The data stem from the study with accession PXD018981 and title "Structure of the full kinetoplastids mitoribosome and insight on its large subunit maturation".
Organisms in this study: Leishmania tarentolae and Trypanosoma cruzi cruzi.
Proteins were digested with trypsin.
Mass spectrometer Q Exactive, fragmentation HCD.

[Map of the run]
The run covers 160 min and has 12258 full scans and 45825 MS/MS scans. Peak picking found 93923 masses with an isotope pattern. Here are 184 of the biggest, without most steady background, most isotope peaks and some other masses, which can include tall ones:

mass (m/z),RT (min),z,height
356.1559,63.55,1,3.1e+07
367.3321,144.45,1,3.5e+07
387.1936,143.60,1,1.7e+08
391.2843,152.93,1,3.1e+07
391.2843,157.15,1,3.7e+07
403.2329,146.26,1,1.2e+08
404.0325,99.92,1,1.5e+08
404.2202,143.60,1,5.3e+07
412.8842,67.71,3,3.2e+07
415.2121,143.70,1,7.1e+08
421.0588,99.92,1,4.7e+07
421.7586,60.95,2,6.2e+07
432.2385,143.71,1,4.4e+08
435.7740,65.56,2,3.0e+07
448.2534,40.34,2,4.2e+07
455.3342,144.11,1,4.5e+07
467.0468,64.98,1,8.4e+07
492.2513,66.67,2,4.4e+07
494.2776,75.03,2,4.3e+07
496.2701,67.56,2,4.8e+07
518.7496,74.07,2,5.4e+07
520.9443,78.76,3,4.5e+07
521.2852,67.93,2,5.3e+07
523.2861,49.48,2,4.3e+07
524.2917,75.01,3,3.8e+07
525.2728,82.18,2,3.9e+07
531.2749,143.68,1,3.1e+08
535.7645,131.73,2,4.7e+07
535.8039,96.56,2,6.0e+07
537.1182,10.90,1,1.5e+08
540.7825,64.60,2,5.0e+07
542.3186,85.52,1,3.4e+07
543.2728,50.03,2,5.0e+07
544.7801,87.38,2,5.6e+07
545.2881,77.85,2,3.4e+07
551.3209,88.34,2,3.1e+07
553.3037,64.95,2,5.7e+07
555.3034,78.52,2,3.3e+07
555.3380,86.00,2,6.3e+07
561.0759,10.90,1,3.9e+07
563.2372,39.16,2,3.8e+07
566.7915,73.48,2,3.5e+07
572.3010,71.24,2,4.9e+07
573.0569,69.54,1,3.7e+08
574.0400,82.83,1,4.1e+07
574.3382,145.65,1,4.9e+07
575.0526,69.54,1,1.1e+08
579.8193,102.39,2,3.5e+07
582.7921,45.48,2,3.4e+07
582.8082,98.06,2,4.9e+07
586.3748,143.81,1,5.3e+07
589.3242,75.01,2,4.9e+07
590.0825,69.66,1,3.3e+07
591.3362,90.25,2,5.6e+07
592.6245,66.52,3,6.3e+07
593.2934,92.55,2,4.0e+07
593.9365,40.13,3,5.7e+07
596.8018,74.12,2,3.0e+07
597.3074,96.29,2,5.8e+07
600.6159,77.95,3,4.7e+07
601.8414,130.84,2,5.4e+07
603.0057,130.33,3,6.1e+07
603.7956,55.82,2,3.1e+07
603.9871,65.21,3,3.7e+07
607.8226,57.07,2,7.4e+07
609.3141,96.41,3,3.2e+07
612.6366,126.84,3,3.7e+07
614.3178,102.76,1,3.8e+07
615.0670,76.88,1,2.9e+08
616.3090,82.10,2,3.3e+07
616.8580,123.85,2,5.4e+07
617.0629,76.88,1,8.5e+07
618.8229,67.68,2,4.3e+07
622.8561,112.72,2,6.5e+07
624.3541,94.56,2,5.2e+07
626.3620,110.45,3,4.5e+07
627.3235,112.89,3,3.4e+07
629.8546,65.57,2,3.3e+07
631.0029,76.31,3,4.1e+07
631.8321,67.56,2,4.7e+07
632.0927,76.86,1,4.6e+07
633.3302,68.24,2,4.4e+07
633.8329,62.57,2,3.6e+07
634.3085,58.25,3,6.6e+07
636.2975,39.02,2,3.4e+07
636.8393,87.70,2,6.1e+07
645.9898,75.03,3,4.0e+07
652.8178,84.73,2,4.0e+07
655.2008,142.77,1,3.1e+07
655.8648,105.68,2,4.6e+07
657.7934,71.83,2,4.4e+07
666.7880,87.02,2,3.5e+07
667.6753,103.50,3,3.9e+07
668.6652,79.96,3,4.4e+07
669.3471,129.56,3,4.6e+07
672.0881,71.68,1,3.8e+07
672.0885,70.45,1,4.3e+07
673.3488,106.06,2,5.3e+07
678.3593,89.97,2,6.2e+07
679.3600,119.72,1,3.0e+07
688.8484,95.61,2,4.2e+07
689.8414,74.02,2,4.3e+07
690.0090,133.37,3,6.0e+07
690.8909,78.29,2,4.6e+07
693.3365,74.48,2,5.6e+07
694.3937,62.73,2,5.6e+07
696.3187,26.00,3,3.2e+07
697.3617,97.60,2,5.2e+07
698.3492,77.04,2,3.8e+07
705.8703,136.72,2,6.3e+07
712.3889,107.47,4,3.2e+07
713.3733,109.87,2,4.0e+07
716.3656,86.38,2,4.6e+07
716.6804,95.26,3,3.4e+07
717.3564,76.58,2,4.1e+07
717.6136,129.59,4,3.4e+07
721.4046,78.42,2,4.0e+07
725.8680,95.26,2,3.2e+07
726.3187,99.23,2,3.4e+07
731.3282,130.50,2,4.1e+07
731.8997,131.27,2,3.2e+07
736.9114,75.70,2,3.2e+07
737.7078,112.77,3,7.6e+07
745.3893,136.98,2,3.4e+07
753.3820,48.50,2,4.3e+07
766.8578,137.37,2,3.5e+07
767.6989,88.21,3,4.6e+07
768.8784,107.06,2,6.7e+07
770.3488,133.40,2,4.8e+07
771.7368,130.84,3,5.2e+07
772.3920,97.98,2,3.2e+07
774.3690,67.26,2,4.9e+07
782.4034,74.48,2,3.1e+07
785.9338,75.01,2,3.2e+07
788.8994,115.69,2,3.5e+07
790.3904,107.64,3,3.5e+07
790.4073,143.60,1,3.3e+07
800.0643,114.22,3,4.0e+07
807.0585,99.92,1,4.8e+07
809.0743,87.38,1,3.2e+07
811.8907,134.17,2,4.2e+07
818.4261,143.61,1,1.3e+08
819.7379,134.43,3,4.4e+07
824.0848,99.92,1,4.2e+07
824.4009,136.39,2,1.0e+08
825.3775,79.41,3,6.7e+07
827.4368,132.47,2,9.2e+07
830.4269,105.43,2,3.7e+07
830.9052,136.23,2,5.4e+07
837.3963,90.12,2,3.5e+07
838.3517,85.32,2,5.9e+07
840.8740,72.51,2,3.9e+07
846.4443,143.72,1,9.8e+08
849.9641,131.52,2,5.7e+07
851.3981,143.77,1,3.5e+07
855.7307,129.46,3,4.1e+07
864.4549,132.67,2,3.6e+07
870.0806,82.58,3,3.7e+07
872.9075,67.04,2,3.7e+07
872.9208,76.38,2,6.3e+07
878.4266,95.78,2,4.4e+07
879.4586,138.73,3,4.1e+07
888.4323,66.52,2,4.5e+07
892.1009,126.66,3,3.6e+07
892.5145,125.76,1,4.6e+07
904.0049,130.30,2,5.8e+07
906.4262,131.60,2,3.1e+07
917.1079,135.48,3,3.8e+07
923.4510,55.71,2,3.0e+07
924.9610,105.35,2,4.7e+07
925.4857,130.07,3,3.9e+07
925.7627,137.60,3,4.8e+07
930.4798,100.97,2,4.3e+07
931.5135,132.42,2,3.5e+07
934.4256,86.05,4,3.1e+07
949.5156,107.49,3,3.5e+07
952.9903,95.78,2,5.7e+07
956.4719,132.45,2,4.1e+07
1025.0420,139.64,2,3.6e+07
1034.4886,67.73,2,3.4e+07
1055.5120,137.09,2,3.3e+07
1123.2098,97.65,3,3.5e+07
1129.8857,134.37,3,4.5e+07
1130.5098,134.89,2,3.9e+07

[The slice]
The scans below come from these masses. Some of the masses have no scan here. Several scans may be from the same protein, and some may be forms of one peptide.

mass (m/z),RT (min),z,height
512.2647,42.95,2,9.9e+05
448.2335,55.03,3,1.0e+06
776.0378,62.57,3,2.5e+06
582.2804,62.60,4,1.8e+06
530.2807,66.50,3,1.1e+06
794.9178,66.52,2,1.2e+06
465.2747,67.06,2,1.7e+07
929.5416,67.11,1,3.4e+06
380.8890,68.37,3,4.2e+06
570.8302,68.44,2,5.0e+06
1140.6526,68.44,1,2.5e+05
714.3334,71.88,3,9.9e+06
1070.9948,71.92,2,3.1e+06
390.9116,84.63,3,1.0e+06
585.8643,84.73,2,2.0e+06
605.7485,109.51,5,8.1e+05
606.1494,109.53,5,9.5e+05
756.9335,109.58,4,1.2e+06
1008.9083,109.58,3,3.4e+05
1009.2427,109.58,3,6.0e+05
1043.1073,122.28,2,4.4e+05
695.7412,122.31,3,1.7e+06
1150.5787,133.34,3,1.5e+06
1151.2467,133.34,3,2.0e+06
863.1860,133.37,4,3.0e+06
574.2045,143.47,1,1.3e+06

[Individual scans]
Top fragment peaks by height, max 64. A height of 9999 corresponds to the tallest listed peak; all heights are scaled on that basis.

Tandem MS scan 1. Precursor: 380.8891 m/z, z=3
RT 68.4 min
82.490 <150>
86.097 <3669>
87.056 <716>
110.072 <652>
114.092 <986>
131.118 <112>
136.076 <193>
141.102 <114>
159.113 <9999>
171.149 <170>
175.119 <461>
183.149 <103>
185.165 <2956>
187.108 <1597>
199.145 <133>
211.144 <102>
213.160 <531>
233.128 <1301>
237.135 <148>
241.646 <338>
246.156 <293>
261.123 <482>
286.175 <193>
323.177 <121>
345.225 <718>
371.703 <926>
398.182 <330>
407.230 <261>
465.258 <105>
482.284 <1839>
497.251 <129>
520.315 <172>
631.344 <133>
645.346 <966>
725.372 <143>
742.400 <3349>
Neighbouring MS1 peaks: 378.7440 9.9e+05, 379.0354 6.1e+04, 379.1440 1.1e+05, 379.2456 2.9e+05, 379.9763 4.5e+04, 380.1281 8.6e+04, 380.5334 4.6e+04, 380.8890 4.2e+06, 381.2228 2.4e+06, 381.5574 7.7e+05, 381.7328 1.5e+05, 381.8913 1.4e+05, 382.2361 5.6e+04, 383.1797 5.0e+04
Top hit: SVVIPYHVAR [0.99]
Assigned peaks: 175.119 y1, 246.156 y2, 345.225 y3, 482.284 y4, 241.646 y4(2+), 645.346 y5, 323.177 y5(2+), 742.400 y6, 371.703 y6(2+), 187.108 b2, 286.175 b3, 465.258 y4-NH3, 725.372 y6-NH3, 159.113 a2, 171.149 internal VV-CO, 183.149 internal IP-CO, 185.165 internal VI-CO, 199.145 internal VV, 211.144 internal IP, 213.160 internal VI, 233.128 internal PY-CO, 237.135 internal HV, 261.123 internal PY, 398.182 internal PYH, 497.251 internal PYHV, 86.097 Imm-L/I, 110.072 Imm-H, 136.076 Imm-Y

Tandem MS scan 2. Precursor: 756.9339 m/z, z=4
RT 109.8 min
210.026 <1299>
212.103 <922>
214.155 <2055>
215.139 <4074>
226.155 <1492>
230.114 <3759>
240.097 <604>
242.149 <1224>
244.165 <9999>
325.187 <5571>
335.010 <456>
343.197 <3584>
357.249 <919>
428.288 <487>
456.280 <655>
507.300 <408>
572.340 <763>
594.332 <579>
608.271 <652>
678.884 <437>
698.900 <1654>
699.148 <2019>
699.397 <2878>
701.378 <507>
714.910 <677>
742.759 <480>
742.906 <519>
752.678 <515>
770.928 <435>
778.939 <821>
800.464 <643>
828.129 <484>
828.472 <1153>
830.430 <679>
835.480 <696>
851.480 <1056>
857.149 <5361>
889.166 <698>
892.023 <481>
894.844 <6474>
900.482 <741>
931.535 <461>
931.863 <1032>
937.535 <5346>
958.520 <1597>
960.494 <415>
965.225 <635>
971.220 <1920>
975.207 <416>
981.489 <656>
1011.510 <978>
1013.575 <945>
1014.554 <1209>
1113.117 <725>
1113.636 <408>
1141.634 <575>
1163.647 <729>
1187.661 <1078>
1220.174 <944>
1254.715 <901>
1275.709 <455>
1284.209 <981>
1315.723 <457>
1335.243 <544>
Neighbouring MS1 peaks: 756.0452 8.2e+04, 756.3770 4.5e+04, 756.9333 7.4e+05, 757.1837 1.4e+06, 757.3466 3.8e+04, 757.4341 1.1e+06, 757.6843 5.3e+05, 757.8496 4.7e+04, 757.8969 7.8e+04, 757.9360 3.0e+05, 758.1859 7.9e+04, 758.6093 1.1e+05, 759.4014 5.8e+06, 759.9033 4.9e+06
Top hit: ITQISTRPPTFLLQLQTKKEESQLPK [0.99]
Assigned peaks: 244.165 y2, 357.249 y3, 572.340 y5, 701.378 y6, 830.430 y7, 958.520 y8, 1187.661 y10, 594.332 y10(2+), 1315.723 y11, 714.910 y12(2+), 778.939 y13(2+), 835.480 y14(2+), 892.023 y15(2+), 1113.117 y19(2+), 828.129 y21(3+), 857.149 y22(3+), 894.844 y23(3+), 937.535 y24(3+), 971.220 y25(3+), 215.139 b2, 343.197 b3, 456.280 b4, 800.464 b7, 226.155 y2-H2O, 325.187 b3-H2O, 428.288 a4, 752.678 precursor-NH3(4+), 212.103 internal TQ-H2O, 214.155 internal QI-CO, 230.114 internal TQ, 242.149 internal QI

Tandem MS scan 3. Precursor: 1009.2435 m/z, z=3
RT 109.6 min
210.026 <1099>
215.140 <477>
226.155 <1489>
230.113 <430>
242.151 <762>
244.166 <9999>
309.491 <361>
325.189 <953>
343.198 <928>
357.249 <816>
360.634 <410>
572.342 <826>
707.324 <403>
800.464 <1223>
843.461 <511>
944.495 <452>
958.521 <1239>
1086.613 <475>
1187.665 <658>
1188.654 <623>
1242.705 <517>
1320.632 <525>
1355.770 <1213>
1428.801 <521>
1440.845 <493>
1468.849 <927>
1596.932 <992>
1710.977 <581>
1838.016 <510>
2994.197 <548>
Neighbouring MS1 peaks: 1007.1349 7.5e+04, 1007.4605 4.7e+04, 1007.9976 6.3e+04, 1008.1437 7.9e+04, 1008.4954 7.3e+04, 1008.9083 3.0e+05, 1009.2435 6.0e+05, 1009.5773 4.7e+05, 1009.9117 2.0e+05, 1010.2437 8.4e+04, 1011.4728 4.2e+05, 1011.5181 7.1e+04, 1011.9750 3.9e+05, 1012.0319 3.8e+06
Top hit: ITQISTRPPTFLLQLQTKKEESQLPK as its M+1 isotope [0.99]
Assigned peaks: 244.166 y2, 357.249 y3, 572.342 y5, 958.521 y8, 1086.613 y9, 1187.665 y10, 1428.801 y12, 215.140 b2, 343.198 b3, 800.464 b7, 1355.770 b12, 1468.849 b13, 1596.932 b14, 226.155 y2-H2O, 325.189 b3-H2O, 230.113 internal TQ, 242.151 internal QI

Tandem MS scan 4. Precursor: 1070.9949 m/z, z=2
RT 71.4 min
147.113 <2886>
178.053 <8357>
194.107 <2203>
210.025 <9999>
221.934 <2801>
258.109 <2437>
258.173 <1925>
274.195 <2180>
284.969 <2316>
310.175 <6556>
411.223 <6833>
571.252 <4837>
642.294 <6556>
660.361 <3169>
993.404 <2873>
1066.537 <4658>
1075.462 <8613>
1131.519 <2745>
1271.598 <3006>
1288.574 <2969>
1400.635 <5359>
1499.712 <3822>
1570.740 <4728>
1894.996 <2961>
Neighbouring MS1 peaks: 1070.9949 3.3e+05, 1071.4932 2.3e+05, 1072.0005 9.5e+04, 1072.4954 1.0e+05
Top hit: AADETNTTRDPVEVAC[Carbamidomethyl]TYK [0.99]
Assigned peaks: 147.113 y1, 310.175 y2, 411.223 y3, 571.252 y4, 642.294 y5, 1066.537 y9, 258.109 b3, 1075.462 b10, 1271.598 b12, 1400.635 b13, 1499.712 b14, 1570.740 b15

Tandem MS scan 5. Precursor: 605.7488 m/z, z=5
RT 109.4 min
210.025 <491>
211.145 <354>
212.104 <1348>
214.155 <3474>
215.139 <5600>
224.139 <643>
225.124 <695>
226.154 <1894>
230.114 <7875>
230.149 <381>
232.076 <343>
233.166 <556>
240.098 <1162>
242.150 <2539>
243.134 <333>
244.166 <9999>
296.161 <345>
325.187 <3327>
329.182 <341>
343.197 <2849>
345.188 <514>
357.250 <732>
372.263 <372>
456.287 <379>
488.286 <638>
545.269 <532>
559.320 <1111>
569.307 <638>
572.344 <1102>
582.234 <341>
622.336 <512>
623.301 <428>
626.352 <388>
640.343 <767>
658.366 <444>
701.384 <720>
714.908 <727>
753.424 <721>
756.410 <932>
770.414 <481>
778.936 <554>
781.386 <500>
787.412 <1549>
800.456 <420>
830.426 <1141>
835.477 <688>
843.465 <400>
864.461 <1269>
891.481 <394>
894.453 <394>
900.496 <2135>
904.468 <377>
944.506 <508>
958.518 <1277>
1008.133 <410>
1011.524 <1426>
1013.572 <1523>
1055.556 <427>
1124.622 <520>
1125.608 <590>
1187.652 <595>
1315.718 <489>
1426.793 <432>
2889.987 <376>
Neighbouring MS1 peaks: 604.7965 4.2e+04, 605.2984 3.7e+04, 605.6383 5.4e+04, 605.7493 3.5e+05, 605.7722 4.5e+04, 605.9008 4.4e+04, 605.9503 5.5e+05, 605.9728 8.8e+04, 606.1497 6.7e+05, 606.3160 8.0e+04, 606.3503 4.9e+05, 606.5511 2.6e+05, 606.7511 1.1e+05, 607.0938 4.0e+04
Same neutral mass as scan 2, in a different charge state and at about the same time. The peaks in common include that scan's y6, y7, y8, y10, y11, y12(2+), y13(2+) and y14(2+).
Top hit: ITQISTRPPTFLLQLQTKKEESQLPK [0.99]
Assigned peaks: 244.166 y2, 357.250 y3, 572.344 y5, 701.384 y6, 830.426 y7, 958.518 y8, 1187.652 y10, 1315.718 y11, 658.366 y11(2+), 714.908 y12(2+), 778.936 y13(2+), 835.477 y14(2+), 215.139 b2, 343.197 b3, 456.287 b4, 800.456 b7, 226.154 y2-H2O, 770.414 y13-NH3(2+), 325.187 b3-H2O, 626.352 b6-H2O, 211.145 internal LP, 212.104 internal TQ-H2O, 214.155 internal QI-CO, 230.114 internal TQ, 230.149 internal TK, 242.150 internal QI, 296.161 internal PPT, 329.182 internal QIS, 345.188 internal STR

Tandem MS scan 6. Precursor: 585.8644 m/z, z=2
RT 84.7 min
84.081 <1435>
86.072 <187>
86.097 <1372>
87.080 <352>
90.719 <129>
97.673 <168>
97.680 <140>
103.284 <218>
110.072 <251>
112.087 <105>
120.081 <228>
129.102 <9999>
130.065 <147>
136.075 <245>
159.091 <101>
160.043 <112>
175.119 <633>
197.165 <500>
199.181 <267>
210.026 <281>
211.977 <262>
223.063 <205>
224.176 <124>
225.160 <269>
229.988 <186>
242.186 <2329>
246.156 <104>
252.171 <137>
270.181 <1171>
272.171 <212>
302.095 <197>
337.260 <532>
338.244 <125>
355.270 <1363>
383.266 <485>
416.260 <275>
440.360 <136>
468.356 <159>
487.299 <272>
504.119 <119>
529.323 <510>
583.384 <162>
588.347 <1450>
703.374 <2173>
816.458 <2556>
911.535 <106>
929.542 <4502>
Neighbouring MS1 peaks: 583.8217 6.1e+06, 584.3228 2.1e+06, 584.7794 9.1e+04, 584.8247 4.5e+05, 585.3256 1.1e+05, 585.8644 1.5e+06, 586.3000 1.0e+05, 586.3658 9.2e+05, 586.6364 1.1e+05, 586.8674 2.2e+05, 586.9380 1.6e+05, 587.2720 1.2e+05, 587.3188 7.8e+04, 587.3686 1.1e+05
Top hit: LKLIDTAGLAR [0.99]
Assigned peaks: 175.119 y1, 246.156 y2, 416.260 y4, 487.299 y5, 588.347 y6, 703.374 y7, 816.458 y8, 929.542 y9, 529.323 y10(2+), 242.186 b2, 355.270 b3, 468.356 b4, 583.384 b5, 911.535 y9-H2O, 224.176 b2-H2O, 225.160 b2-NH3, 337.260 b3-H2O, 338.244 b3-NH3, 440.360 a4, 84.081 Imm-K-NH3, 86.097 Imm-L/I, 112.087 Imm-R-NH3

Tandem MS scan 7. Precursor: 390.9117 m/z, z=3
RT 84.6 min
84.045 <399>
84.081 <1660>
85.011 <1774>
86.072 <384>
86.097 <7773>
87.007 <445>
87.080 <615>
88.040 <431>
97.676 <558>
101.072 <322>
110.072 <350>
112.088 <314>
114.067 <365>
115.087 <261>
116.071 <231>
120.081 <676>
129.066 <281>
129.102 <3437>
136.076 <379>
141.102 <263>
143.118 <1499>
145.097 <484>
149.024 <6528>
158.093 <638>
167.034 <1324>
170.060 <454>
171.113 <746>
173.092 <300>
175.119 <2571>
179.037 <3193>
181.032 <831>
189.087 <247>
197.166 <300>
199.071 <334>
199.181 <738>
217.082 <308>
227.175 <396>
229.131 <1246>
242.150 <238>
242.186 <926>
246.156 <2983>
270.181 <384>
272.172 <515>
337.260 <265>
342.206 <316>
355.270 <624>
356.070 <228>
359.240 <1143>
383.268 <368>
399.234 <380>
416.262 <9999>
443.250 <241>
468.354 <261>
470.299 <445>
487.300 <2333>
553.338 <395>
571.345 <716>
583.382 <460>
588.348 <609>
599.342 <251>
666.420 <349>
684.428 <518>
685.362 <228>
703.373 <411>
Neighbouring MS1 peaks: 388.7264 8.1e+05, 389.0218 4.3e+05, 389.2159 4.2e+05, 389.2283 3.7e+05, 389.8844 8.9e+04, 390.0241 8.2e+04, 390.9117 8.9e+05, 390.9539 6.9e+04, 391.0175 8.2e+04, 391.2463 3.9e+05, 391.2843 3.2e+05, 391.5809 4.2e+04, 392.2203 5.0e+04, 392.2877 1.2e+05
The same neutral mass as scan 6, at another charge and at about the same time. Shared peaks include scan 6's b4, b5, y1, y2, y4, y5, y6 and y7.
Top hit: LKLIDTAGLAR [0.99]
Assigned peaks: 175.119 y1, 246.156 y2, 359.240 y3, 416.262 y4, 487.300 y5, 588.348 y6, 703.373 y7, 242.186 b2, 355.270 b3, 468.354 b4, 583.382 b5, 684.428 b6, 158.093 y1-NH3, 229.131 y2-NH3, 399.234 y4-NH3, 685.362 y7-H2O, 337.260 b3-H2O, 666.420 b6-H2O, 101.072 internal AG-CO, 129.066 internal AG, 143.118 internal GL-CO, 145.097 internal TA-CO, 171.113 internal GL, 173.092 internal TA, 189.087 internal DT-CO, 199.071 internal DT-H2O, 199.181 internal LI-CO, 217.082 internal DT, 227.175 internal LI, 242.150 internal AGL, 443.250 internal LIDT, 470.299 internal KLID, 84.081 Imm-K-NH3, 86.097 Imm-L/I, 88.040 Imm-D, 112.088 Imm-R-NH3

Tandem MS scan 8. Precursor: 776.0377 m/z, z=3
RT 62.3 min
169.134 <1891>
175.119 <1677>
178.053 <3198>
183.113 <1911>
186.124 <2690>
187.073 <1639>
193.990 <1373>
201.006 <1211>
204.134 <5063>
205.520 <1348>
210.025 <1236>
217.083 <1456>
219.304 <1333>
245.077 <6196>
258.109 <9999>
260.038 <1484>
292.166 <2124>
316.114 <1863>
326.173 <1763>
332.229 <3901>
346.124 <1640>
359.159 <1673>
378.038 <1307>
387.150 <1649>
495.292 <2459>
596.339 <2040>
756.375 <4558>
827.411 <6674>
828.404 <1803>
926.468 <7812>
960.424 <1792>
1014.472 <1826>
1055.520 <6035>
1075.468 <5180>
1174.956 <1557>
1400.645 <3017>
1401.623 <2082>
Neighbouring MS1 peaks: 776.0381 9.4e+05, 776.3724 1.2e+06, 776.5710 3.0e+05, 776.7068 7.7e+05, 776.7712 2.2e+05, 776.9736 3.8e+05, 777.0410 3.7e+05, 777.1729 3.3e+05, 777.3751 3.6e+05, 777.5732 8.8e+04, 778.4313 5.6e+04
Against scan 4, the neutral mass is about 185.12 Da heavier. The peaks in common include that scan's b3, b10 and b13. Shifted by that mass: scan 4's y1 to 332.229 (y3 here), y2 to 495.292 (y4 here), y3 to 596.339 (y5 here), y4 to 756.375 (y6 here), y5 to 827.411 (y7 here).
Top hit: AADETNTTRDPVEVAC[Carbamidomethyl]TYKGK [0.99]
Assigned peaks: 204.134 y2, 332.229 y3, 495.292 y4, 596.339 y5, 756.375 y6, 827.411 y7, 926.468 y8, 1055.520 y9, 258.109 b3, 387.150 b4, 960.424 b9, 1075.468 b10, 1400.645 b13, 186.124 y2-H2O, 359.159 a4, 187.073 internal AD, 217.083 internal DE-CO, 245.077 internal DE, 292.166 internal YK, 316.114 internal ADE, 326.173 internal PVE, 346.124 internal DET

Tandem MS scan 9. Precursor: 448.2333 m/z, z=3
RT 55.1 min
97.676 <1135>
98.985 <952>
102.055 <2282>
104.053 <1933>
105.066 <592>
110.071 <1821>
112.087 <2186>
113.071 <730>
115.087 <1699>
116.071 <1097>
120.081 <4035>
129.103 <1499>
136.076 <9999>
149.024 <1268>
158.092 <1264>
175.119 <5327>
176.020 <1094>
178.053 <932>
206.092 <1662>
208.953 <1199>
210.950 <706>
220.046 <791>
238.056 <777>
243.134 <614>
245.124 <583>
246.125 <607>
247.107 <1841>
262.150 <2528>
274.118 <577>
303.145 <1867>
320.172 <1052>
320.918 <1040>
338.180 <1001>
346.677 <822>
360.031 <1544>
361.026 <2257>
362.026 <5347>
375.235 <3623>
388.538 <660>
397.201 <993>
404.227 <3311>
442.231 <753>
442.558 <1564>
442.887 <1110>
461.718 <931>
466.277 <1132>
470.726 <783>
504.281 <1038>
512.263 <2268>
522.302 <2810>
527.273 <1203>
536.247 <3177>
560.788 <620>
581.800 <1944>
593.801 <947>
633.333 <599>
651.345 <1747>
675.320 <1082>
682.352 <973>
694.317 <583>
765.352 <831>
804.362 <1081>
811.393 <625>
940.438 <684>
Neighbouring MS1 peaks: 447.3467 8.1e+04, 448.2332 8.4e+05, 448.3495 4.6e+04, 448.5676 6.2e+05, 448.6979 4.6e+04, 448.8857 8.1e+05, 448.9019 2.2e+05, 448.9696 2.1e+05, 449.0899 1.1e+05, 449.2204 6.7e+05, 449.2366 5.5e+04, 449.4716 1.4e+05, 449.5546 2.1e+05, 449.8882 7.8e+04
Top hit: YRTDREFLSR [0.99]
Assigned peaks: 175.119 y1, 262.150 y2, 375.235 y3, 522.302 y4, 651.345 y5, 404.227 y6(2+), 512.263 y8(2+), 320.172 b2, 536.247 b4, 346.677 b5(2+), 158.092 y1-NH3, 245.124 y2-NH3, 633.333 y5-H2O, 581.800 y9-NH3(2+), 303.145 b2-NH3, 675.320 b5-NH3, 804.362 b6-NH3, 442.231 precursor-H2O(3+), 442.558 precursor-NH3(3+), 102.055 Imm-E, 112.087 Imm-R-NH3, 120.081 Imm-F, 136.076 Imm-Y
Another precursor seems to contribute: QYLEESEKYR [z=3] - 338.180 y2, 466.277 y3, 682.352 y5, 811.393 y6, 940.438 y7

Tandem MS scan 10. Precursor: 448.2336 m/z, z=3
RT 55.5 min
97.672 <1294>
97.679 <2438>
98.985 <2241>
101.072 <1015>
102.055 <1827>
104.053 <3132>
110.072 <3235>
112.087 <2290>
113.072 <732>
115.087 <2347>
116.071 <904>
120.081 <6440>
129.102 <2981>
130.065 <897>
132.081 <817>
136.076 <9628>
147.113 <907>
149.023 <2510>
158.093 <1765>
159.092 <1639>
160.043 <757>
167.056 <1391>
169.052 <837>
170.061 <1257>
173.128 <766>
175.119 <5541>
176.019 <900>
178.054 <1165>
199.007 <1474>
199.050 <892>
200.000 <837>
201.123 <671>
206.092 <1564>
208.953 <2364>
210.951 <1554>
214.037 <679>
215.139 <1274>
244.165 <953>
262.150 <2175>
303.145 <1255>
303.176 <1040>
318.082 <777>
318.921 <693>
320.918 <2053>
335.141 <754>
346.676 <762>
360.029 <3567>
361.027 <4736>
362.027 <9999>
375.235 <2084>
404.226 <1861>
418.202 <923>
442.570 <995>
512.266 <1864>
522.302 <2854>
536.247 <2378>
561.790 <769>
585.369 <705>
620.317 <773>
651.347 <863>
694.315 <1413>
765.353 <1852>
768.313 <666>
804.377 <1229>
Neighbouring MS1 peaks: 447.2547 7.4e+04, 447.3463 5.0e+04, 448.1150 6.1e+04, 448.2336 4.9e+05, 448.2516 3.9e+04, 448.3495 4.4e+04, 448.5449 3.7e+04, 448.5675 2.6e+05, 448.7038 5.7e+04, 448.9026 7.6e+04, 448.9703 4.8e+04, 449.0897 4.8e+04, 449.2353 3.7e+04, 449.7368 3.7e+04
The same precursor as scan 9 and at about the same time. Shared peaks include scan 9's b5(2+), y1, y2, y3, y4, y5, y6(2+) and y8(2+).
Top hit: YRTDREFLSR [0.99]
Assigned peaks: 175.119 y1, 262.150 y2, 375.235 y3, 522.302 y4, 651.347 y5, 404.226 y6(2+), 512.266 y8(2+), 536.247 b4, 346.676 b5(2+), 158.093 y1-NH3, 303.145 b2-NH3, 102.055 Imm-E, 112.087 Imm-R-NH3, 120.081 Imm-F, 136.076 Imm-Y

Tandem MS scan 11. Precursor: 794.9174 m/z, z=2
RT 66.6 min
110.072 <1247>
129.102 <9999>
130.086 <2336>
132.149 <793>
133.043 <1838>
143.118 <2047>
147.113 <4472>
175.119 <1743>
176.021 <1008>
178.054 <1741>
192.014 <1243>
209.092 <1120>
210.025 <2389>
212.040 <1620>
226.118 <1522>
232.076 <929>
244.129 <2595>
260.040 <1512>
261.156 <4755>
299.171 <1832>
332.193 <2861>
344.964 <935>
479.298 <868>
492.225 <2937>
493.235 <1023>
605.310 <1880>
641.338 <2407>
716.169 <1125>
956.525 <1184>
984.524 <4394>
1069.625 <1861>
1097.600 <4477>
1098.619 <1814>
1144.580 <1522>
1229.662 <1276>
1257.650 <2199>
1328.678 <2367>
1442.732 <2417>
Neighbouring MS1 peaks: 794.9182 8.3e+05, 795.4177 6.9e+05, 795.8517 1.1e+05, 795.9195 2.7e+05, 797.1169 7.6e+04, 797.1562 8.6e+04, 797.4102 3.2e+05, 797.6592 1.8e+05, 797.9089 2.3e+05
Top hit: VAQEGRPFVLC[Carbamidomethyl]ANK [0.99]
Assigned peaks: 147.113 y1, 261.156 y2, 332.193 y3, 492.225 y4, 605.310 y5, 299.171 b3, 641.338 b6, 984.524 b9, 1097.600 b10, 1257.650 b11, 1328.678 b12, 1442.732 b13, 129.102 y1-H2O, 130.086 y1-NH3, 244.129 y2-NH3, 1144.580 y10-NH3, 143.118 a2, 956.525 a9, 232.076 internal C[Carbamidomethyl]A, 133.043 Imm-C(cam)

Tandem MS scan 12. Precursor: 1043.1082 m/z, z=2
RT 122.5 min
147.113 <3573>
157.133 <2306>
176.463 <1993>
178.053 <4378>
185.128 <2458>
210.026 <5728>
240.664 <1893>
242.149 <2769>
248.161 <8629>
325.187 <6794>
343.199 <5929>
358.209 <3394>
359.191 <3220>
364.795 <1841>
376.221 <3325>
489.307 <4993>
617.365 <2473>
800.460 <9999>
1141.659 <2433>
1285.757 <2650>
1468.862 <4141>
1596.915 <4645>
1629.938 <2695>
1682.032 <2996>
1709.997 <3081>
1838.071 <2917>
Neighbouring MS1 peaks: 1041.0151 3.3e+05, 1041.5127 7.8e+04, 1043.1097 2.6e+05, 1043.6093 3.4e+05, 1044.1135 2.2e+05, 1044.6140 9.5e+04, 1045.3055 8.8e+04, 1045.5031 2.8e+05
Compared with scan 2, this peptide measures about 939.50 Da lighter. The peaks in common include scan 2's b3 and b7. Moved by the same mass: scan 2's y10 to 248.161 (y2 here), y11 to 376.221 (y3 here).
Top hit: ITQISTRPPTFLLQLQTK [0.90]
Assigned peaks: 147.113 y1, 248.161 y2, 376.221 y3, 489.307 y4, 617.365 y5, 1285.757 y11, 1629.938 y14, 343.199 b3, 800.460 b7, 1468.862 b13, 1596.915 b14, 1709.997 b15, 1838.071 b16, 358.209 y3-H2O, 359.191 y3-NH3, 325.187 b3-H2O, 242.149 internal QI

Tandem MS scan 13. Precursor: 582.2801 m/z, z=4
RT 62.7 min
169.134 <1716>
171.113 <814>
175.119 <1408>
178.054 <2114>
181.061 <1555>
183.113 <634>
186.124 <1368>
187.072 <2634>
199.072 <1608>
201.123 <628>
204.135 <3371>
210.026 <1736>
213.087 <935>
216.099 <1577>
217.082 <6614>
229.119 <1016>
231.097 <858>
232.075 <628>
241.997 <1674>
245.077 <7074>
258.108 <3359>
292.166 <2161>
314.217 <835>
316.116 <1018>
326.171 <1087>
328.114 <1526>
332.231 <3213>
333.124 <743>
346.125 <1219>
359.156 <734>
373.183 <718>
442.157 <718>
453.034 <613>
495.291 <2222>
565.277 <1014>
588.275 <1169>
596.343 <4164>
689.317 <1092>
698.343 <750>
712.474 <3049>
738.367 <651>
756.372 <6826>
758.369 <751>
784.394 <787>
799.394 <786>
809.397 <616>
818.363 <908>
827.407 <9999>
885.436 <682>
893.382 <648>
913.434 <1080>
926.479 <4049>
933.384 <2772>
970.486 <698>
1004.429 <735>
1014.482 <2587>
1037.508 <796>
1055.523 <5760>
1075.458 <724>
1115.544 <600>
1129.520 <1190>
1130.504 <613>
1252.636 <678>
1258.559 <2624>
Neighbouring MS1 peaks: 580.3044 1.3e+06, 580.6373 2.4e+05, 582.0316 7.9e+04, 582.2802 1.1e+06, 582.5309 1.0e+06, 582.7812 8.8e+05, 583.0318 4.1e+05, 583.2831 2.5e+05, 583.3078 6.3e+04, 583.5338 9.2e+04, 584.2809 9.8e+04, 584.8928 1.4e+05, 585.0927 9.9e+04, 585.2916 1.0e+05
The same neutral mass as scan 8, in a different charge state and at about the same time. Shared peaks include scan 8's y2, y3, y4, y5, y6, y7, y8 and y9.
Top hit: AADETNTTRDPVEVAC[Carbamidomethyl]TYKGK [0.99]
Assigned peaks: 204.135 y2, 332.231 y3, 495.291 y4, 596.343 y5, 756.372 y6, 827.407 y7, 926.479 y8, 1055.523 y9, 970.486 y17(2+), 258.108 b3, 1075.458 b10, 186.124 y2-H2O, 314.217 y3-H2O, 738.367 y6-H2O, 809.397 y7-H2O, 1037.508 y9-H2O, 316.116 internal ADE, 326.171 internal PVE, 328.114 internal DET-H2O, 333.124 internal AC[Carbamidomethyl]T, 346.125 internal DET, 373.183 internal TRD

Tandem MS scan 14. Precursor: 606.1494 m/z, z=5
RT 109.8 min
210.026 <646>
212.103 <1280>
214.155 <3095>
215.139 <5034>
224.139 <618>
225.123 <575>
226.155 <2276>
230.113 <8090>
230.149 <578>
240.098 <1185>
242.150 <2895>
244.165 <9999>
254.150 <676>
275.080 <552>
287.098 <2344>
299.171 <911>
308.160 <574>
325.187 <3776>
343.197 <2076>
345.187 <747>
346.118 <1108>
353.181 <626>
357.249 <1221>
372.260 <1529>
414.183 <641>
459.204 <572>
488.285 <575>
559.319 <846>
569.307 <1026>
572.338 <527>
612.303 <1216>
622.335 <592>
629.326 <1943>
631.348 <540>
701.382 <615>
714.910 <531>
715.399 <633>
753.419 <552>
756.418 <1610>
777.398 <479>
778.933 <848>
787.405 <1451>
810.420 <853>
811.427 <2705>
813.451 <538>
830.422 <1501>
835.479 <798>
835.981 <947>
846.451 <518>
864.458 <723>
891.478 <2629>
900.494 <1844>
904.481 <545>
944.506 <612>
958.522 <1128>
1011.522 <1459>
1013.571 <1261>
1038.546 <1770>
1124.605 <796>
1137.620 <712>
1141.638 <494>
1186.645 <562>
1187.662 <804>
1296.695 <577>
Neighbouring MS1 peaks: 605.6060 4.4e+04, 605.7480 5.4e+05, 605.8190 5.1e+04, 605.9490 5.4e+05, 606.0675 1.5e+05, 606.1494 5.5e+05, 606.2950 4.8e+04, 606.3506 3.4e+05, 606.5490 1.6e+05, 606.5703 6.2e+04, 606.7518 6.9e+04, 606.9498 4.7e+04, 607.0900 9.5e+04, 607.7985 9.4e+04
Top hit: ITQISTRPPTFLLQLQTKKEESQLPK as its M+2 isotope [0.90]
Assigned peaks: 244.165 y2, 357.249 y3, 572.338 y5, 701.382 y6, 830.422 y7, 958.522 y8, 1187.662 y10, 714.910 y12(2+), 778.933 y13(2+), 835.479 y14(2+), 215.139 b2, 343.197 b3, 226.155 y2-H2O, 325.187 b3-H2O, 345.187 internal STR, 835.981 y14(2+) M+1

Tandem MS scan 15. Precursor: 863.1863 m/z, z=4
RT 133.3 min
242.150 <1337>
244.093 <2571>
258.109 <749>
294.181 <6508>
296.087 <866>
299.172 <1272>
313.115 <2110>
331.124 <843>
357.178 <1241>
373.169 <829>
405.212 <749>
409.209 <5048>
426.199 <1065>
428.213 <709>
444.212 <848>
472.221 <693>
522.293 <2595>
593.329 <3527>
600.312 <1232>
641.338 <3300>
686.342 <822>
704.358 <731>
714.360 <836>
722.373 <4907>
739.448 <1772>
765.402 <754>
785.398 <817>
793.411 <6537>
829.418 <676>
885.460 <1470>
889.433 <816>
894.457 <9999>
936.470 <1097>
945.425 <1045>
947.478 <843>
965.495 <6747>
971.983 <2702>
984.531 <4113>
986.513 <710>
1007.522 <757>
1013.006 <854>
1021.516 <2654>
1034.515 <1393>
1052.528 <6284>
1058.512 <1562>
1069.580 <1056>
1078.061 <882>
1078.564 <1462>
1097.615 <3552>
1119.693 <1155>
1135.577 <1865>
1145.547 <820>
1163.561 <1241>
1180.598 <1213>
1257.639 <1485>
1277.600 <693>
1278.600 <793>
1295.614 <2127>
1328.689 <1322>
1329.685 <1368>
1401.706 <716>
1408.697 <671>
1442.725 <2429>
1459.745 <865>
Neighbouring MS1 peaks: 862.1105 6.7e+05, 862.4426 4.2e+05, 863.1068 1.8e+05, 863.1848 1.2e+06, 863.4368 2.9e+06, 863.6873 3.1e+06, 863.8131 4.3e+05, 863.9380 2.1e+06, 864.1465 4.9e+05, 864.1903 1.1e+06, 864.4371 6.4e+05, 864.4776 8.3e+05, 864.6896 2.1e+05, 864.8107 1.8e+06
Relative to scan 11, this peptide measures about 1860.90 Da heavier. The peaks in common include that scan's b3, b6, b9, b10, b11, b12 and b13.
Top hit: VAQEGRPFVLC[Carbamidomethyl]ANKWDAVLDQSATAEAIDFK [0.99]
Assigned peaks: 294.181 y2, 409.209 y3, 522.293 y4, 593.329 y5, 722.373 y6, 793.411 y7, 894.457 y8, 965.495 y9, 1052.528 y10, 1295.614 y12, 1408.697 y13, 299.172 b3, 428.213 b4, 641.338 b6, 885.460 b8, 984.531 b9, 1097.615 b10, 1257.639 b11, 1328.689 b12, 1442.725 b13, 936.470 b16(2+), 971.983 b17(2+), 1021.516 b18(2+), 1078.061 b19(2+), 1135.577 b20(2+), 704.358 y6-H2O, 947.478 y9-H2O, 1034.515 y10-H2O, 1163.561 y11-NH3, 1277.600 y12-H2O, 1013.006 b18-NH3(2+), 244.093 internal DQ, 258.109 internal QE, 313.115 internal DQS-H2O, 331.124 internal DQS, 357.178 internal LDQ, 373.169 internal ATAE, 444.212 internal LDQS, 472.221 internal WDAV, 1078.564 b19(2+) M+1, 1278.600 y12-H2O M+1, 1329.685 b12 M+1

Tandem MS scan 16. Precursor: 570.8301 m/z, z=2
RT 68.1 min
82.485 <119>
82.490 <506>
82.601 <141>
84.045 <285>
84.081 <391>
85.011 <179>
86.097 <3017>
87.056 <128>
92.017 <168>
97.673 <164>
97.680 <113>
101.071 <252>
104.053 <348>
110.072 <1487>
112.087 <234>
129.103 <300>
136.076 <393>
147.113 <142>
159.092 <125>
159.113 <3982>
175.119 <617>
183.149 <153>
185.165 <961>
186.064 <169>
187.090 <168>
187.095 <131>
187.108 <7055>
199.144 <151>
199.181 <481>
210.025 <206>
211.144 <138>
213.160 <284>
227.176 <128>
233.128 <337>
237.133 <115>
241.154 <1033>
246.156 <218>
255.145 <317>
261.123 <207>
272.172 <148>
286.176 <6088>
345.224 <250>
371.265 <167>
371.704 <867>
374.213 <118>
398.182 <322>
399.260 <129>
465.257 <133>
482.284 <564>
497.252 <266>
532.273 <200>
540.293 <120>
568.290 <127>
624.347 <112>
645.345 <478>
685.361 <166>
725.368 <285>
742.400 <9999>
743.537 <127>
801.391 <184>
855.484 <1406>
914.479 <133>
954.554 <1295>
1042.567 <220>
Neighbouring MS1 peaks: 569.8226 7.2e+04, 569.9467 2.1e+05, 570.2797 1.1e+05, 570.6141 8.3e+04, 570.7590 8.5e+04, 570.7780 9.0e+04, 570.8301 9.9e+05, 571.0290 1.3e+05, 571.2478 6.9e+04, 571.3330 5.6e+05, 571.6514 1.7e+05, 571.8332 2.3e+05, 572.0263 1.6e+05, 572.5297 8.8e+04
Same neutral mass as scan 1, at another charge and at about the same time. Shared peaks include scan 1's b3, y1, y2, y3, y4, y5, y6 and y6(2+).
Top hit: SVVIPYHVAR [0.99]
Assigned peaks: 175.119 y1, 246.156 y2, 345.224 y3, 482.284 y4, 645.345 y5, 742.400 y6, 371.704 y6(2+), 855.484 y7, 954.554 y8, 187.108 b2, 286.176 b3, 399.260 b4, 465.257 y4-NH3, 725.368 y6-NH3, 159.113 a2, 371.265 a4, 183.149 internal IP-CO, 185.165 internal VI-CO, 199.144 internal VV, 211.144 internal IP, 213.160 internal VI, 233.128 internal PY-CO, 237.133 internal HV, 261.123 internal PY, 398.182 internal PYH, 497.252 internal PYHV, 568.290 internal PYHVA, 86.097 Imm-L/I, 110.072 Imm-H, 112.087 Imm-R-NH3, 136.076 Imm-Y

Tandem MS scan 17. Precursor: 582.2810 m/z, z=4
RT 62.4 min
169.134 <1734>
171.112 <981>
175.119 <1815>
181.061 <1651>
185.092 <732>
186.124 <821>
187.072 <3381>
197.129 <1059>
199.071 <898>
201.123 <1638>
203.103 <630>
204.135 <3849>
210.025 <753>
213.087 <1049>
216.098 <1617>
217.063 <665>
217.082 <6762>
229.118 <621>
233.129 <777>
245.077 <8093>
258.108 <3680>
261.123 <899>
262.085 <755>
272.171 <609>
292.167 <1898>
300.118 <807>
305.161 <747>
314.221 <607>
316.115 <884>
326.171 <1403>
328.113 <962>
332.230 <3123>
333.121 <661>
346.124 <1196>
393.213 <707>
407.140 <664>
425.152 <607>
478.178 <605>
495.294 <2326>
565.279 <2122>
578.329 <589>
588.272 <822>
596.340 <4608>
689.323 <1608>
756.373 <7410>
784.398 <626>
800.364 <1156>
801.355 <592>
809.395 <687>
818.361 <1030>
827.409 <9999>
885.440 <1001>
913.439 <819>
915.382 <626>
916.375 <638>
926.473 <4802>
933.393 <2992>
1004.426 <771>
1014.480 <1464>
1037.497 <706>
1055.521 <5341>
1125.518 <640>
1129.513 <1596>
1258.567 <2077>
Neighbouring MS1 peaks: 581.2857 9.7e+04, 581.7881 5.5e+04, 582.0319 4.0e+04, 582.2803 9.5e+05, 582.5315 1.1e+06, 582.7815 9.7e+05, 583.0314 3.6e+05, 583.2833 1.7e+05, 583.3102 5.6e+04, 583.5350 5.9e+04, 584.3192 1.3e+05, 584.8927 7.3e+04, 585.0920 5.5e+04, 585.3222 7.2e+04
Same precursor as scan 13 and at about the same time. Recurring here: scan 13's y2, y3, y4, y5, y6, y7, y8 and y9.
Top hit: AADETNTTRDPVEVAC[Carbamidomethyl]TYKGK [0.90]
Assigned peaks: 204.135 y2, 332.230 y3, 495.294 y4, 596.340 y5, 756.373 y6, 827.409 y7, 926.473 y8, 1055.521 y9, 258.108 b3, 186.124 y2-H2O, 314.221 y3-H2O, 578.329 y5-H2O, 809.395 y7-H2O, 169.134 internal PV-CO, 171.112 internal VA, 185.092 internal DP-CO, 187.072 internal AD, 197.129 internal PV, 201.123 internal VE-CO, 203.103 internal TT, 213.087 internal DP, 216.098 internal TN, 217.082 internal DE-CO, 229.118 internal VE, 245.077 internal DE, 262.085 internal C[Carbamidomethyl]T, 292.167 internal YK, 316.115 internal ADE, 326.171 internal PVE, 328.113 internal DET-H2O, 333.121 internal AC[Carbamidomethyl]T, 346.124 internal DET, 393.213 internal TYK, 407.140 internal C[Carbamidomethyl]TY-H2O, 425.152 internal C[Carbamidomethyl]TY

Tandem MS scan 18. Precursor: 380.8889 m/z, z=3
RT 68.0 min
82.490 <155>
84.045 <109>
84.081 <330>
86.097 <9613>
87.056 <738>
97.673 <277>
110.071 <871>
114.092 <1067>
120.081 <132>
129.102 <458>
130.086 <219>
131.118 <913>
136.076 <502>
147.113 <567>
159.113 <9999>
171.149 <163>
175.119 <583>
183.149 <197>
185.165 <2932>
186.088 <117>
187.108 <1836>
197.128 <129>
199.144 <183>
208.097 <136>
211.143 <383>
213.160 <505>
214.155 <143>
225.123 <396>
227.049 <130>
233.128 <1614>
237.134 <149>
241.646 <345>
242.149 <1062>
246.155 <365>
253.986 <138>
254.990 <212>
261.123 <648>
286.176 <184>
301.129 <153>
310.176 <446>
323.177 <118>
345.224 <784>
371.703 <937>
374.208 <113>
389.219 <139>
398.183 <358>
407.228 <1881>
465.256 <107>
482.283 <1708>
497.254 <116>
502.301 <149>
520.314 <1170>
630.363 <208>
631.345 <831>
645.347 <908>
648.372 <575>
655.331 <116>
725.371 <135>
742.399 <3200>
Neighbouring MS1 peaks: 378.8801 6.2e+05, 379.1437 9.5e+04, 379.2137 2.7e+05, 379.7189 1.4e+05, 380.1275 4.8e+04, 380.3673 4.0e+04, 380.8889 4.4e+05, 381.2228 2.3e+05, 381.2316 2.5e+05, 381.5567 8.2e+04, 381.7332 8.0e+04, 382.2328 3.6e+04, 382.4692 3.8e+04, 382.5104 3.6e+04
The same precursor as scan 1 and at about the same time. Recurring here: scan 1's y2, y3, y4, y4(2+), y5, y5(2+), y6 and y6(2+).
Top hit: SVVIPYHVAR [0.99]
Assigned peaks: 175.119 y1, 246.155 y2, 345.224 y3, 482.283 y4, 241.646 y4(2+), 645.347 y5, 323.177 y5(2+), 742.399 y6, 371.703 y6(2+), 187.108 b2, 286.176 b3, 465.256 y4-NH3, 725.371 y6-NH3, 159.113 a2, 171.149 internal VV-CO, 183.149 internal IP-CO, 185.165 internal VI-CO, 199.144 internal VV, 211.143 internal IP, 213.160 internal VI, 233.128 internal PY-CO, 237.134 internal HV, 261.123 internal PY, 301.129 internal YH, 374.208 internal IPY, 398.183 internal PYH, 497.254 internal PYHV, 86.097 Imm-L/I, 110.071 Imm-H, 136.076 Imm-Y

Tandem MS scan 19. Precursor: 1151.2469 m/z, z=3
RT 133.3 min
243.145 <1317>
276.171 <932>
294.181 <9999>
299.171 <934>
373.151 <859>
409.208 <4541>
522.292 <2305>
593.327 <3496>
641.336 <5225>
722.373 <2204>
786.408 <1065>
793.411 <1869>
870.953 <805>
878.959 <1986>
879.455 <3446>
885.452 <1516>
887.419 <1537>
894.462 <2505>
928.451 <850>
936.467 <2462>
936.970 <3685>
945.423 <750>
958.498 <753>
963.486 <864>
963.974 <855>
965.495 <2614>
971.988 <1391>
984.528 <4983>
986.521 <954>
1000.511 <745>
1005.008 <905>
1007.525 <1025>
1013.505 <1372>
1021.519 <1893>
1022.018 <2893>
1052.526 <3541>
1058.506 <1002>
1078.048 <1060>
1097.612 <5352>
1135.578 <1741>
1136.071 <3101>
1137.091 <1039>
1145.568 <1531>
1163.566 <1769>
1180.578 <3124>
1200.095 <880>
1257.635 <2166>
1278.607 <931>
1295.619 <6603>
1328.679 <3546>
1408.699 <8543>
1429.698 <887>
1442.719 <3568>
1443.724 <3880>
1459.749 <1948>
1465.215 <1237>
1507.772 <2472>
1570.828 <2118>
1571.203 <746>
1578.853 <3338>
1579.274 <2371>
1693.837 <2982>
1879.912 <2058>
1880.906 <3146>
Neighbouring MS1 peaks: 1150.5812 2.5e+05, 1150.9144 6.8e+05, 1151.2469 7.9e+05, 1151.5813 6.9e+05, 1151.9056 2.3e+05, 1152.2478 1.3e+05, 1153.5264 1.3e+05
Top hit: VAQEGRPFVLC[Carbamidomethyl]ANKWDAVLDQSATAEAIDFK as its M+2 isotope [0.99]
Assigned peaks: 294.181 y2, 409.208 y3, 522.292 y4, 593.327 y5, 722.373 y6, 793.411 y7, 894.462 y8, 965.495 y9, 1052.526 y10, 1180.578 y11, 1295.619 y12, 1408.699 y13, 1507.772 y14, 1693.837 y16, 1879.912 y17, 299.171 b3, 641.336 b6, 885.452 b8, 984.528 b9, 1097.612 b10, 1257.635 b11, 1328.679 b12, 1442.719 b13, 1570.828 b14, 878.959 b15(2+), 936.467 b16(2+), 971.988 b17(2+), 1021.519 b18(2+), 1078.048 b19(2+), 1135.578 b20(2+), 276.171 y2-H2O, 1163.566 y11-NH3, 1278.607 y12-NH3, 963.486 b17-NH3(2+), 243.145 internal NK, 373.151 internal WDA, 879.455 b15(2+) M+1, 936.970 b16(2+) M+1, 1022.018 b18(2+) M+1, 1136.071 b20(2+) M+1, 1443.724 b13 M+1, 1880.906 y17 M+1

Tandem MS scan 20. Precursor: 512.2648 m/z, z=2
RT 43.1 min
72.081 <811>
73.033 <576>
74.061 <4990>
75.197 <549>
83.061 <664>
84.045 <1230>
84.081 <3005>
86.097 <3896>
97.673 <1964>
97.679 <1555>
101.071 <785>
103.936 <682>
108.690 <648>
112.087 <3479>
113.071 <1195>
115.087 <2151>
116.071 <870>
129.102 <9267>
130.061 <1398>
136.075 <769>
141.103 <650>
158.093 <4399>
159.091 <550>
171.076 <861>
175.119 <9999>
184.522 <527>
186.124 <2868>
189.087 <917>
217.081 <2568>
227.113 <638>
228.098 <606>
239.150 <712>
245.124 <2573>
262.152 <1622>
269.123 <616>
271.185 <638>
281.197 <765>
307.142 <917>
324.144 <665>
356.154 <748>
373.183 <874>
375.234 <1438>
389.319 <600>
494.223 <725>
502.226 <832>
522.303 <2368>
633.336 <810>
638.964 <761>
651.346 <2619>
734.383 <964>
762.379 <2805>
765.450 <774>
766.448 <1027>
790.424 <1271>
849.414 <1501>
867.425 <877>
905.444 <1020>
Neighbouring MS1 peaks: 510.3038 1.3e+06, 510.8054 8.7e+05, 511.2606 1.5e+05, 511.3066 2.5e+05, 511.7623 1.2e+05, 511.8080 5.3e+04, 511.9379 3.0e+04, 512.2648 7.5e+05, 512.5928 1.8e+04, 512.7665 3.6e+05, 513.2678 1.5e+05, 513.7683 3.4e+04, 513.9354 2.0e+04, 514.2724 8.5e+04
Relative to scan 9, this peptide measures about 319.16 Da lighter. The peaks in common include scan 9's y1, y2, y3, y4 and y5. Moved by the same mass: scan 9's b4 to 217.081 (b2 here).
Top hit: TDREFLSR [0.99]
Assigned peaks: 175.119 y1, 262.152 y2, 375.234 y3, 522.303 y4, 651.346 y5, 217.081 b2, 373.183 b3, 502.226 b4, 762.379 b6, 849.414 b7, 158.093 y1-NH3, 245.124 y2-NH3, 633.336 y5-H2O, 790.424 y6-NH3, 905.444 y7-NH3, 356.154 b3-NH3, 74.061 a1, 189.087 a2, 734.383 a6, 84.045 Imm-E-H2O, 86.097 Imm-L/I, 112.087 Imm-R-NH3

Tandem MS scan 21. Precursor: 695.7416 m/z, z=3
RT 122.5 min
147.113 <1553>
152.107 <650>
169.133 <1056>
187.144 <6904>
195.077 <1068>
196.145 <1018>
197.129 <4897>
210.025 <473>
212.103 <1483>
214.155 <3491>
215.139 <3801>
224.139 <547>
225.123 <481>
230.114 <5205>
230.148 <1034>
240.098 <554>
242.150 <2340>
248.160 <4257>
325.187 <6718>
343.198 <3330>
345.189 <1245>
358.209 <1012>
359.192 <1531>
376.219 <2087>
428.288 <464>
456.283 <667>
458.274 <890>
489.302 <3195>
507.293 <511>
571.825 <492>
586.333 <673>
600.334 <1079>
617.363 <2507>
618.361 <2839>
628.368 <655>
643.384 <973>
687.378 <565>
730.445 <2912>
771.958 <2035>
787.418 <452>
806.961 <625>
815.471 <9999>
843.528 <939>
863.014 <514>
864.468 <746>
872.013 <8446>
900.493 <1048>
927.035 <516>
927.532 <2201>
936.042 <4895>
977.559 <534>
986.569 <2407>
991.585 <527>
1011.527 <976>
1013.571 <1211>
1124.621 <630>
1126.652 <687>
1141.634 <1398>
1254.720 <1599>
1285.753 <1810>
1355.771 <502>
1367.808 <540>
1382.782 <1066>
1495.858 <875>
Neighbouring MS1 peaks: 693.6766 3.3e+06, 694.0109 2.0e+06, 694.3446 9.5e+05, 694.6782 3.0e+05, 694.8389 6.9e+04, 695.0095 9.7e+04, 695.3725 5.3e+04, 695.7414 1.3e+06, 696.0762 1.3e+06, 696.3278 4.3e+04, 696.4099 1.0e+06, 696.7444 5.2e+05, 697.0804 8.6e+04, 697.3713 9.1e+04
The same neutral mass as scan 12, at another charge and at about the same time. Recurring here: scan 12's b3, y1, y2, y3, y4, y5 and y11.
Top hit: ITQISTRPPTFLLQLQTK [0.99]
Assigned peaks: 147.113 y1, 248.160 y2, 376.219 y3, 489.302 y4, 617.363 y5, 730.445 y6, 843.528 y7, 1285.753 y11, 643.384 y11(2+), 771.958 y13(2+), 815.471 y14(2+), 872.013 y15(2+), 936.042 y16(2+), 986.569 y17(2+), 215.139 b2, 343.198 b3, 456.283 b4, 1355.771 b12, 230.148 y2-H2O, 358.209 y3-H2O, 359.192 y3-NH3, 600.334 y5-NH3, 806.961 y14-NH3(2+), 863.014 y15-H2O(2+), 927.035 y16-H2O(2+), 927.532 y16-NH3(2+), 197.129 b2-H2O, 325.187 b3-H2O, 187.144 a2, 428.288 a4, 212.103 internal TQ-H2O, 214.155 internal QI-CO, 230.114 internal TQ, 242.150 internal QI, 345.189 internal STR, 458.274 internal ISTR

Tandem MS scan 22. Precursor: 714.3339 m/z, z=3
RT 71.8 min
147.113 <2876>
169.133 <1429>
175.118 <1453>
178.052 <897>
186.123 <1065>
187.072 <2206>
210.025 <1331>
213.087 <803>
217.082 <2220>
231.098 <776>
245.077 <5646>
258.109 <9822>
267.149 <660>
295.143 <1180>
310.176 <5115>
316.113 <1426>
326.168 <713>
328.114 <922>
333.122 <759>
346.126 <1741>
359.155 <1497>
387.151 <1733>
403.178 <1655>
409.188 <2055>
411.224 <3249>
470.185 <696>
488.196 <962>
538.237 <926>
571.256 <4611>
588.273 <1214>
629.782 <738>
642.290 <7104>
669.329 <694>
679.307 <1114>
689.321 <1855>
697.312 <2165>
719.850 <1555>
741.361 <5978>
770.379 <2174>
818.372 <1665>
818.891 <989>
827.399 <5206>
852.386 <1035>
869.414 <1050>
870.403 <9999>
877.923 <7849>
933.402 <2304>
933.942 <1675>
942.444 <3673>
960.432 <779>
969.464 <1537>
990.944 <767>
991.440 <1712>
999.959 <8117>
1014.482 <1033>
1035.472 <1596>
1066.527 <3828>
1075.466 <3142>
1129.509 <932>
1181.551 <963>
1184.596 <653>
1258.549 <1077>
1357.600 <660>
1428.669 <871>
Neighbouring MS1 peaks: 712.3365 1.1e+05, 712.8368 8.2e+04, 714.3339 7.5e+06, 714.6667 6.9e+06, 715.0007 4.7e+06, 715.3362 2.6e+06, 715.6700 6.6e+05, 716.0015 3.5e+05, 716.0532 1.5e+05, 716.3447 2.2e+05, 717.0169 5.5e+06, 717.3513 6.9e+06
Same neutral mass as scan 4, at another charge and at about the same time. The peaks in common include that scan's b3, b10, y1, y2, y3, y4, y5 and y9.
Top hit: AADETNTTRDPVEVAC[Carbamidomethyl]TYK [0.99]
Assigned peaks: 147.113 y1, 310.176 y2, 411.224 y3, 571.256 y4, 642.290 y5, 741.361 y6, 870.403 y7, 969.464 y8, 1066.527 y9, 1181.551 y10, 669.329 y11(2+), 719.850 y12(2+), 770.379 y13(2+), 827.399 y14(2+), 877.923 y15(2+), 942.444 y16(2+), 999.959 y17(2+), 1035.472 y18(2+), 258.109 b3, 387.151 b4, 488.196 b5, 960.432 b9, 1075.466 b10, 538.237 b10(2+), 852.386 y7-H2O, 818.891 y14-NH3(2+), 869.414 y15-NH3(2+), 990.944 y17-H2O(2+), 991.440 y17-NH3(2+), 470.185 b5-H2O, 359.155 a4, 187.072 internal AD, 213.087 internal DP, 217.082 internal DE-CO, 231.098 internal ET, 245.077 internal DE, 316.113 internal ADE, 328.114 internal DET-H2O, 333.122 internal AC[Carbamidomethyl]T, 346.126 internal DET

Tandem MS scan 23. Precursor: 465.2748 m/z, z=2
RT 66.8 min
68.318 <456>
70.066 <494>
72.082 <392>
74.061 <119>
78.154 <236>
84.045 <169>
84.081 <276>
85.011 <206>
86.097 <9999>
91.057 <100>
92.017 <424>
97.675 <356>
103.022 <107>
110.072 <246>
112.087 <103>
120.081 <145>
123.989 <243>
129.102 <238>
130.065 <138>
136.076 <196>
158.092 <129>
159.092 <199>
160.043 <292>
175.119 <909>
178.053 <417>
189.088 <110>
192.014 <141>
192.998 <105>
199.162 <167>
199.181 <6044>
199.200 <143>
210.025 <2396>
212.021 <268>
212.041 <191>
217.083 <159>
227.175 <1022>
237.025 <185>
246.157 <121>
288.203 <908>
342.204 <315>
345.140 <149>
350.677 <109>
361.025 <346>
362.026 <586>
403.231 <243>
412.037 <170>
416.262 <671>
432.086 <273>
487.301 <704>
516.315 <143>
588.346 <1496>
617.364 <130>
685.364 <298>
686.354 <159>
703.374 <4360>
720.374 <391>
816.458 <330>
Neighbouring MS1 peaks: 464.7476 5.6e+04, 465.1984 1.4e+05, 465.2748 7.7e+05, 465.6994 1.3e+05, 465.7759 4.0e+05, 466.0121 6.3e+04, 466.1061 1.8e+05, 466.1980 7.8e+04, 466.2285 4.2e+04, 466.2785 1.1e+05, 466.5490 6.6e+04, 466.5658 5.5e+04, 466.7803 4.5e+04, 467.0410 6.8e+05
Relative to scan 7, this peptide measures about 241.18 Da lighter. Shared peaks include that scan's y1, y2, y4, y5, y6 and y7. Shifted by that mass: scan 7's b4 to 227.175 (b2 here), b5 to 342.204 (b3 here).
Top hit: LIDTAGLAR [0.99]
Assigned peaks: 175.119 y1, 246.157 y2, 416.262 y4, 487.301 y5, 588.346 y6, 703.374 y7, 816.458 y8, 227.175 b2, 342.204 b3, 158.092 y1-NH3, 685.364 y7-H2O, 686.354 y7-NH3, 199.181 a2, 189.088 internal DT-CO, 217.083 internal DT, 345.140 internal DTAG, 74.061 Imm-T, 86.097 Imm-L/I, 112.087 Imm-R-NH3

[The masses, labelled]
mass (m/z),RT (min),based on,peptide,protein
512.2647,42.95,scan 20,TDREFLSR,GTP-binding protein-like protein (A0A640KJ98)
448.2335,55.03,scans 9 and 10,YRTDREFLSR,GTP-binding protein-like protein (A0A640KJ98)
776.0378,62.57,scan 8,AADETNTTRDPVEVAC[Carbamidomethyl]TYKGK,GTP-binding protein-like protein (A0A640KJ98)
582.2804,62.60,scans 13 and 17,AADETNTTRDPVEVAC[Carbamidomethyl]TYKGK,GTP-binding protein-like protein (A0A640KJ98)
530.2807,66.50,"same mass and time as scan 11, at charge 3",VAQEGRPFVLC[Carbamidomethyl]ANK,GTP-binding protein-like protein (A0A640KJ98)
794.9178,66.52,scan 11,VAQEGRPFVLC[Carbamidomethyl]ANK,GTP-binding protein-like protein (A0A640KJ98)
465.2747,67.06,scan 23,LIDTAGLAR,GTP-binding protein-like protein (A0A640KJ98)
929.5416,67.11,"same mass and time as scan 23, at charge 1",LIDTAGLAR,GTP-binding protein-like protein (A0A640KJ98)
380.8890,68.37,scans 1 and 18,SVVIPYHVAR,GTP-binding protein-like protein (A0A640KJ98)
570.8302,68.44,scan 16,SVVIPYHVAR,GTP-binding protein-like protein (A0A640KJ98)
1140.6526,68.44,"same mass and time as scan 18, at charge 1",SVVIPYHVAR,GTP-binding protein-like protein (A0A640KJ98)
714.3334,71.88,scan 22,AADETNTTRDPVEVAC[Carbamidomethyl]TYK,GTP-binding protein-like protein (A0A640KJ98)
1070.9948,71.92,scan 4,AADETNTTRDPVEVAC[Carbamidomethyl]TYK,GTP-binding protein-like protein (A0A640KJ98)
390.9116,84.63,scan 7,LKLIDTAGLAR,GTP-binding protein-like protein (A0A640KJ98)
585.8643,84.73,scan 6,LKLIDTAGLAR,GTP-binding protein-like protein (A0A640KJ98)
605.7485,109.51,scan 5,ITQISTRPPTFLLQLQTKKEESQLPK,GTP-binding protein-like protein (A0A640KJ98)
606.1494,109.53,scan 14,ITQISTRPPTFLLQLQTKKEESQLPK as its M+2 isotope,GTP-binding protein-like protein (A0A640KJ98)
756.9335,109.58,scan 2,ITQISTRPPTFLLQLQTKKEESQLPK,GTP-binding protein-like protein (A0A640KJ98)
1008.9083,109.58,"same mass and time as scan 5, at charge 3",ITQISTRPPTFLLQLQTKKEESQLPK,GTP-binding protein-like protein (A0A640KJ98)
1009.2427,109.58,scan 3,ITQISTRPPTFLLQLQTKKEESQLPK as its M+1 isotope,GTP-binding protein-like protein (A0A640KJ98)
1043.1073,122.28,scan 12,ITQISTRPPTFLLQLQTK,GTP-binding protein-like protein (A0A640KJ98)
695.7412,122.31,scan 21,ITQISTRPPTFLLQLQTK,GTP-binding protein-like protein (A0A640KJ98)
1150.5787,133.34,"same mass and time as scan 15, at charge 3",VAQEGRPFVLC[Carbamidomethyl]ANKWDAVLDQSATAEAIDFK,GTP-binding protein-like protein (A0A640KJ98)
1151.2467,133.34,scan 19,VAQEGRPFVLC[Carbamidomethyl]ANKWDAVLDQSATAEAIDFK as its M+2 isotope,GTP-binding protein-like protein (A0A640KJ98)
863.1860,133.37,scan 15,VAQEGRPFVLC[Carbamidomethyl]ANKWDAVLDQSATAEAIDFK,GTP-binding protein-like protein (A0A640KJ98)
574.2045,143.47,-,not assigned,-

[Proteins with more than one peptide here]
- Scans 1, 2, 3, 4, 5, 6, 7, 8, 9, 10, 11, 12, 13, 14, 15, 16, 17, 18, 19, 20, 21, 22 and 23: 11 peptides of GTP-binding protein-like protein (LtaPh_2602600, A0A640KJ98). These scans cover residues 363-383, 385-395, 398-407, 444-474, 531-540 and 544-569 of its 604 residues.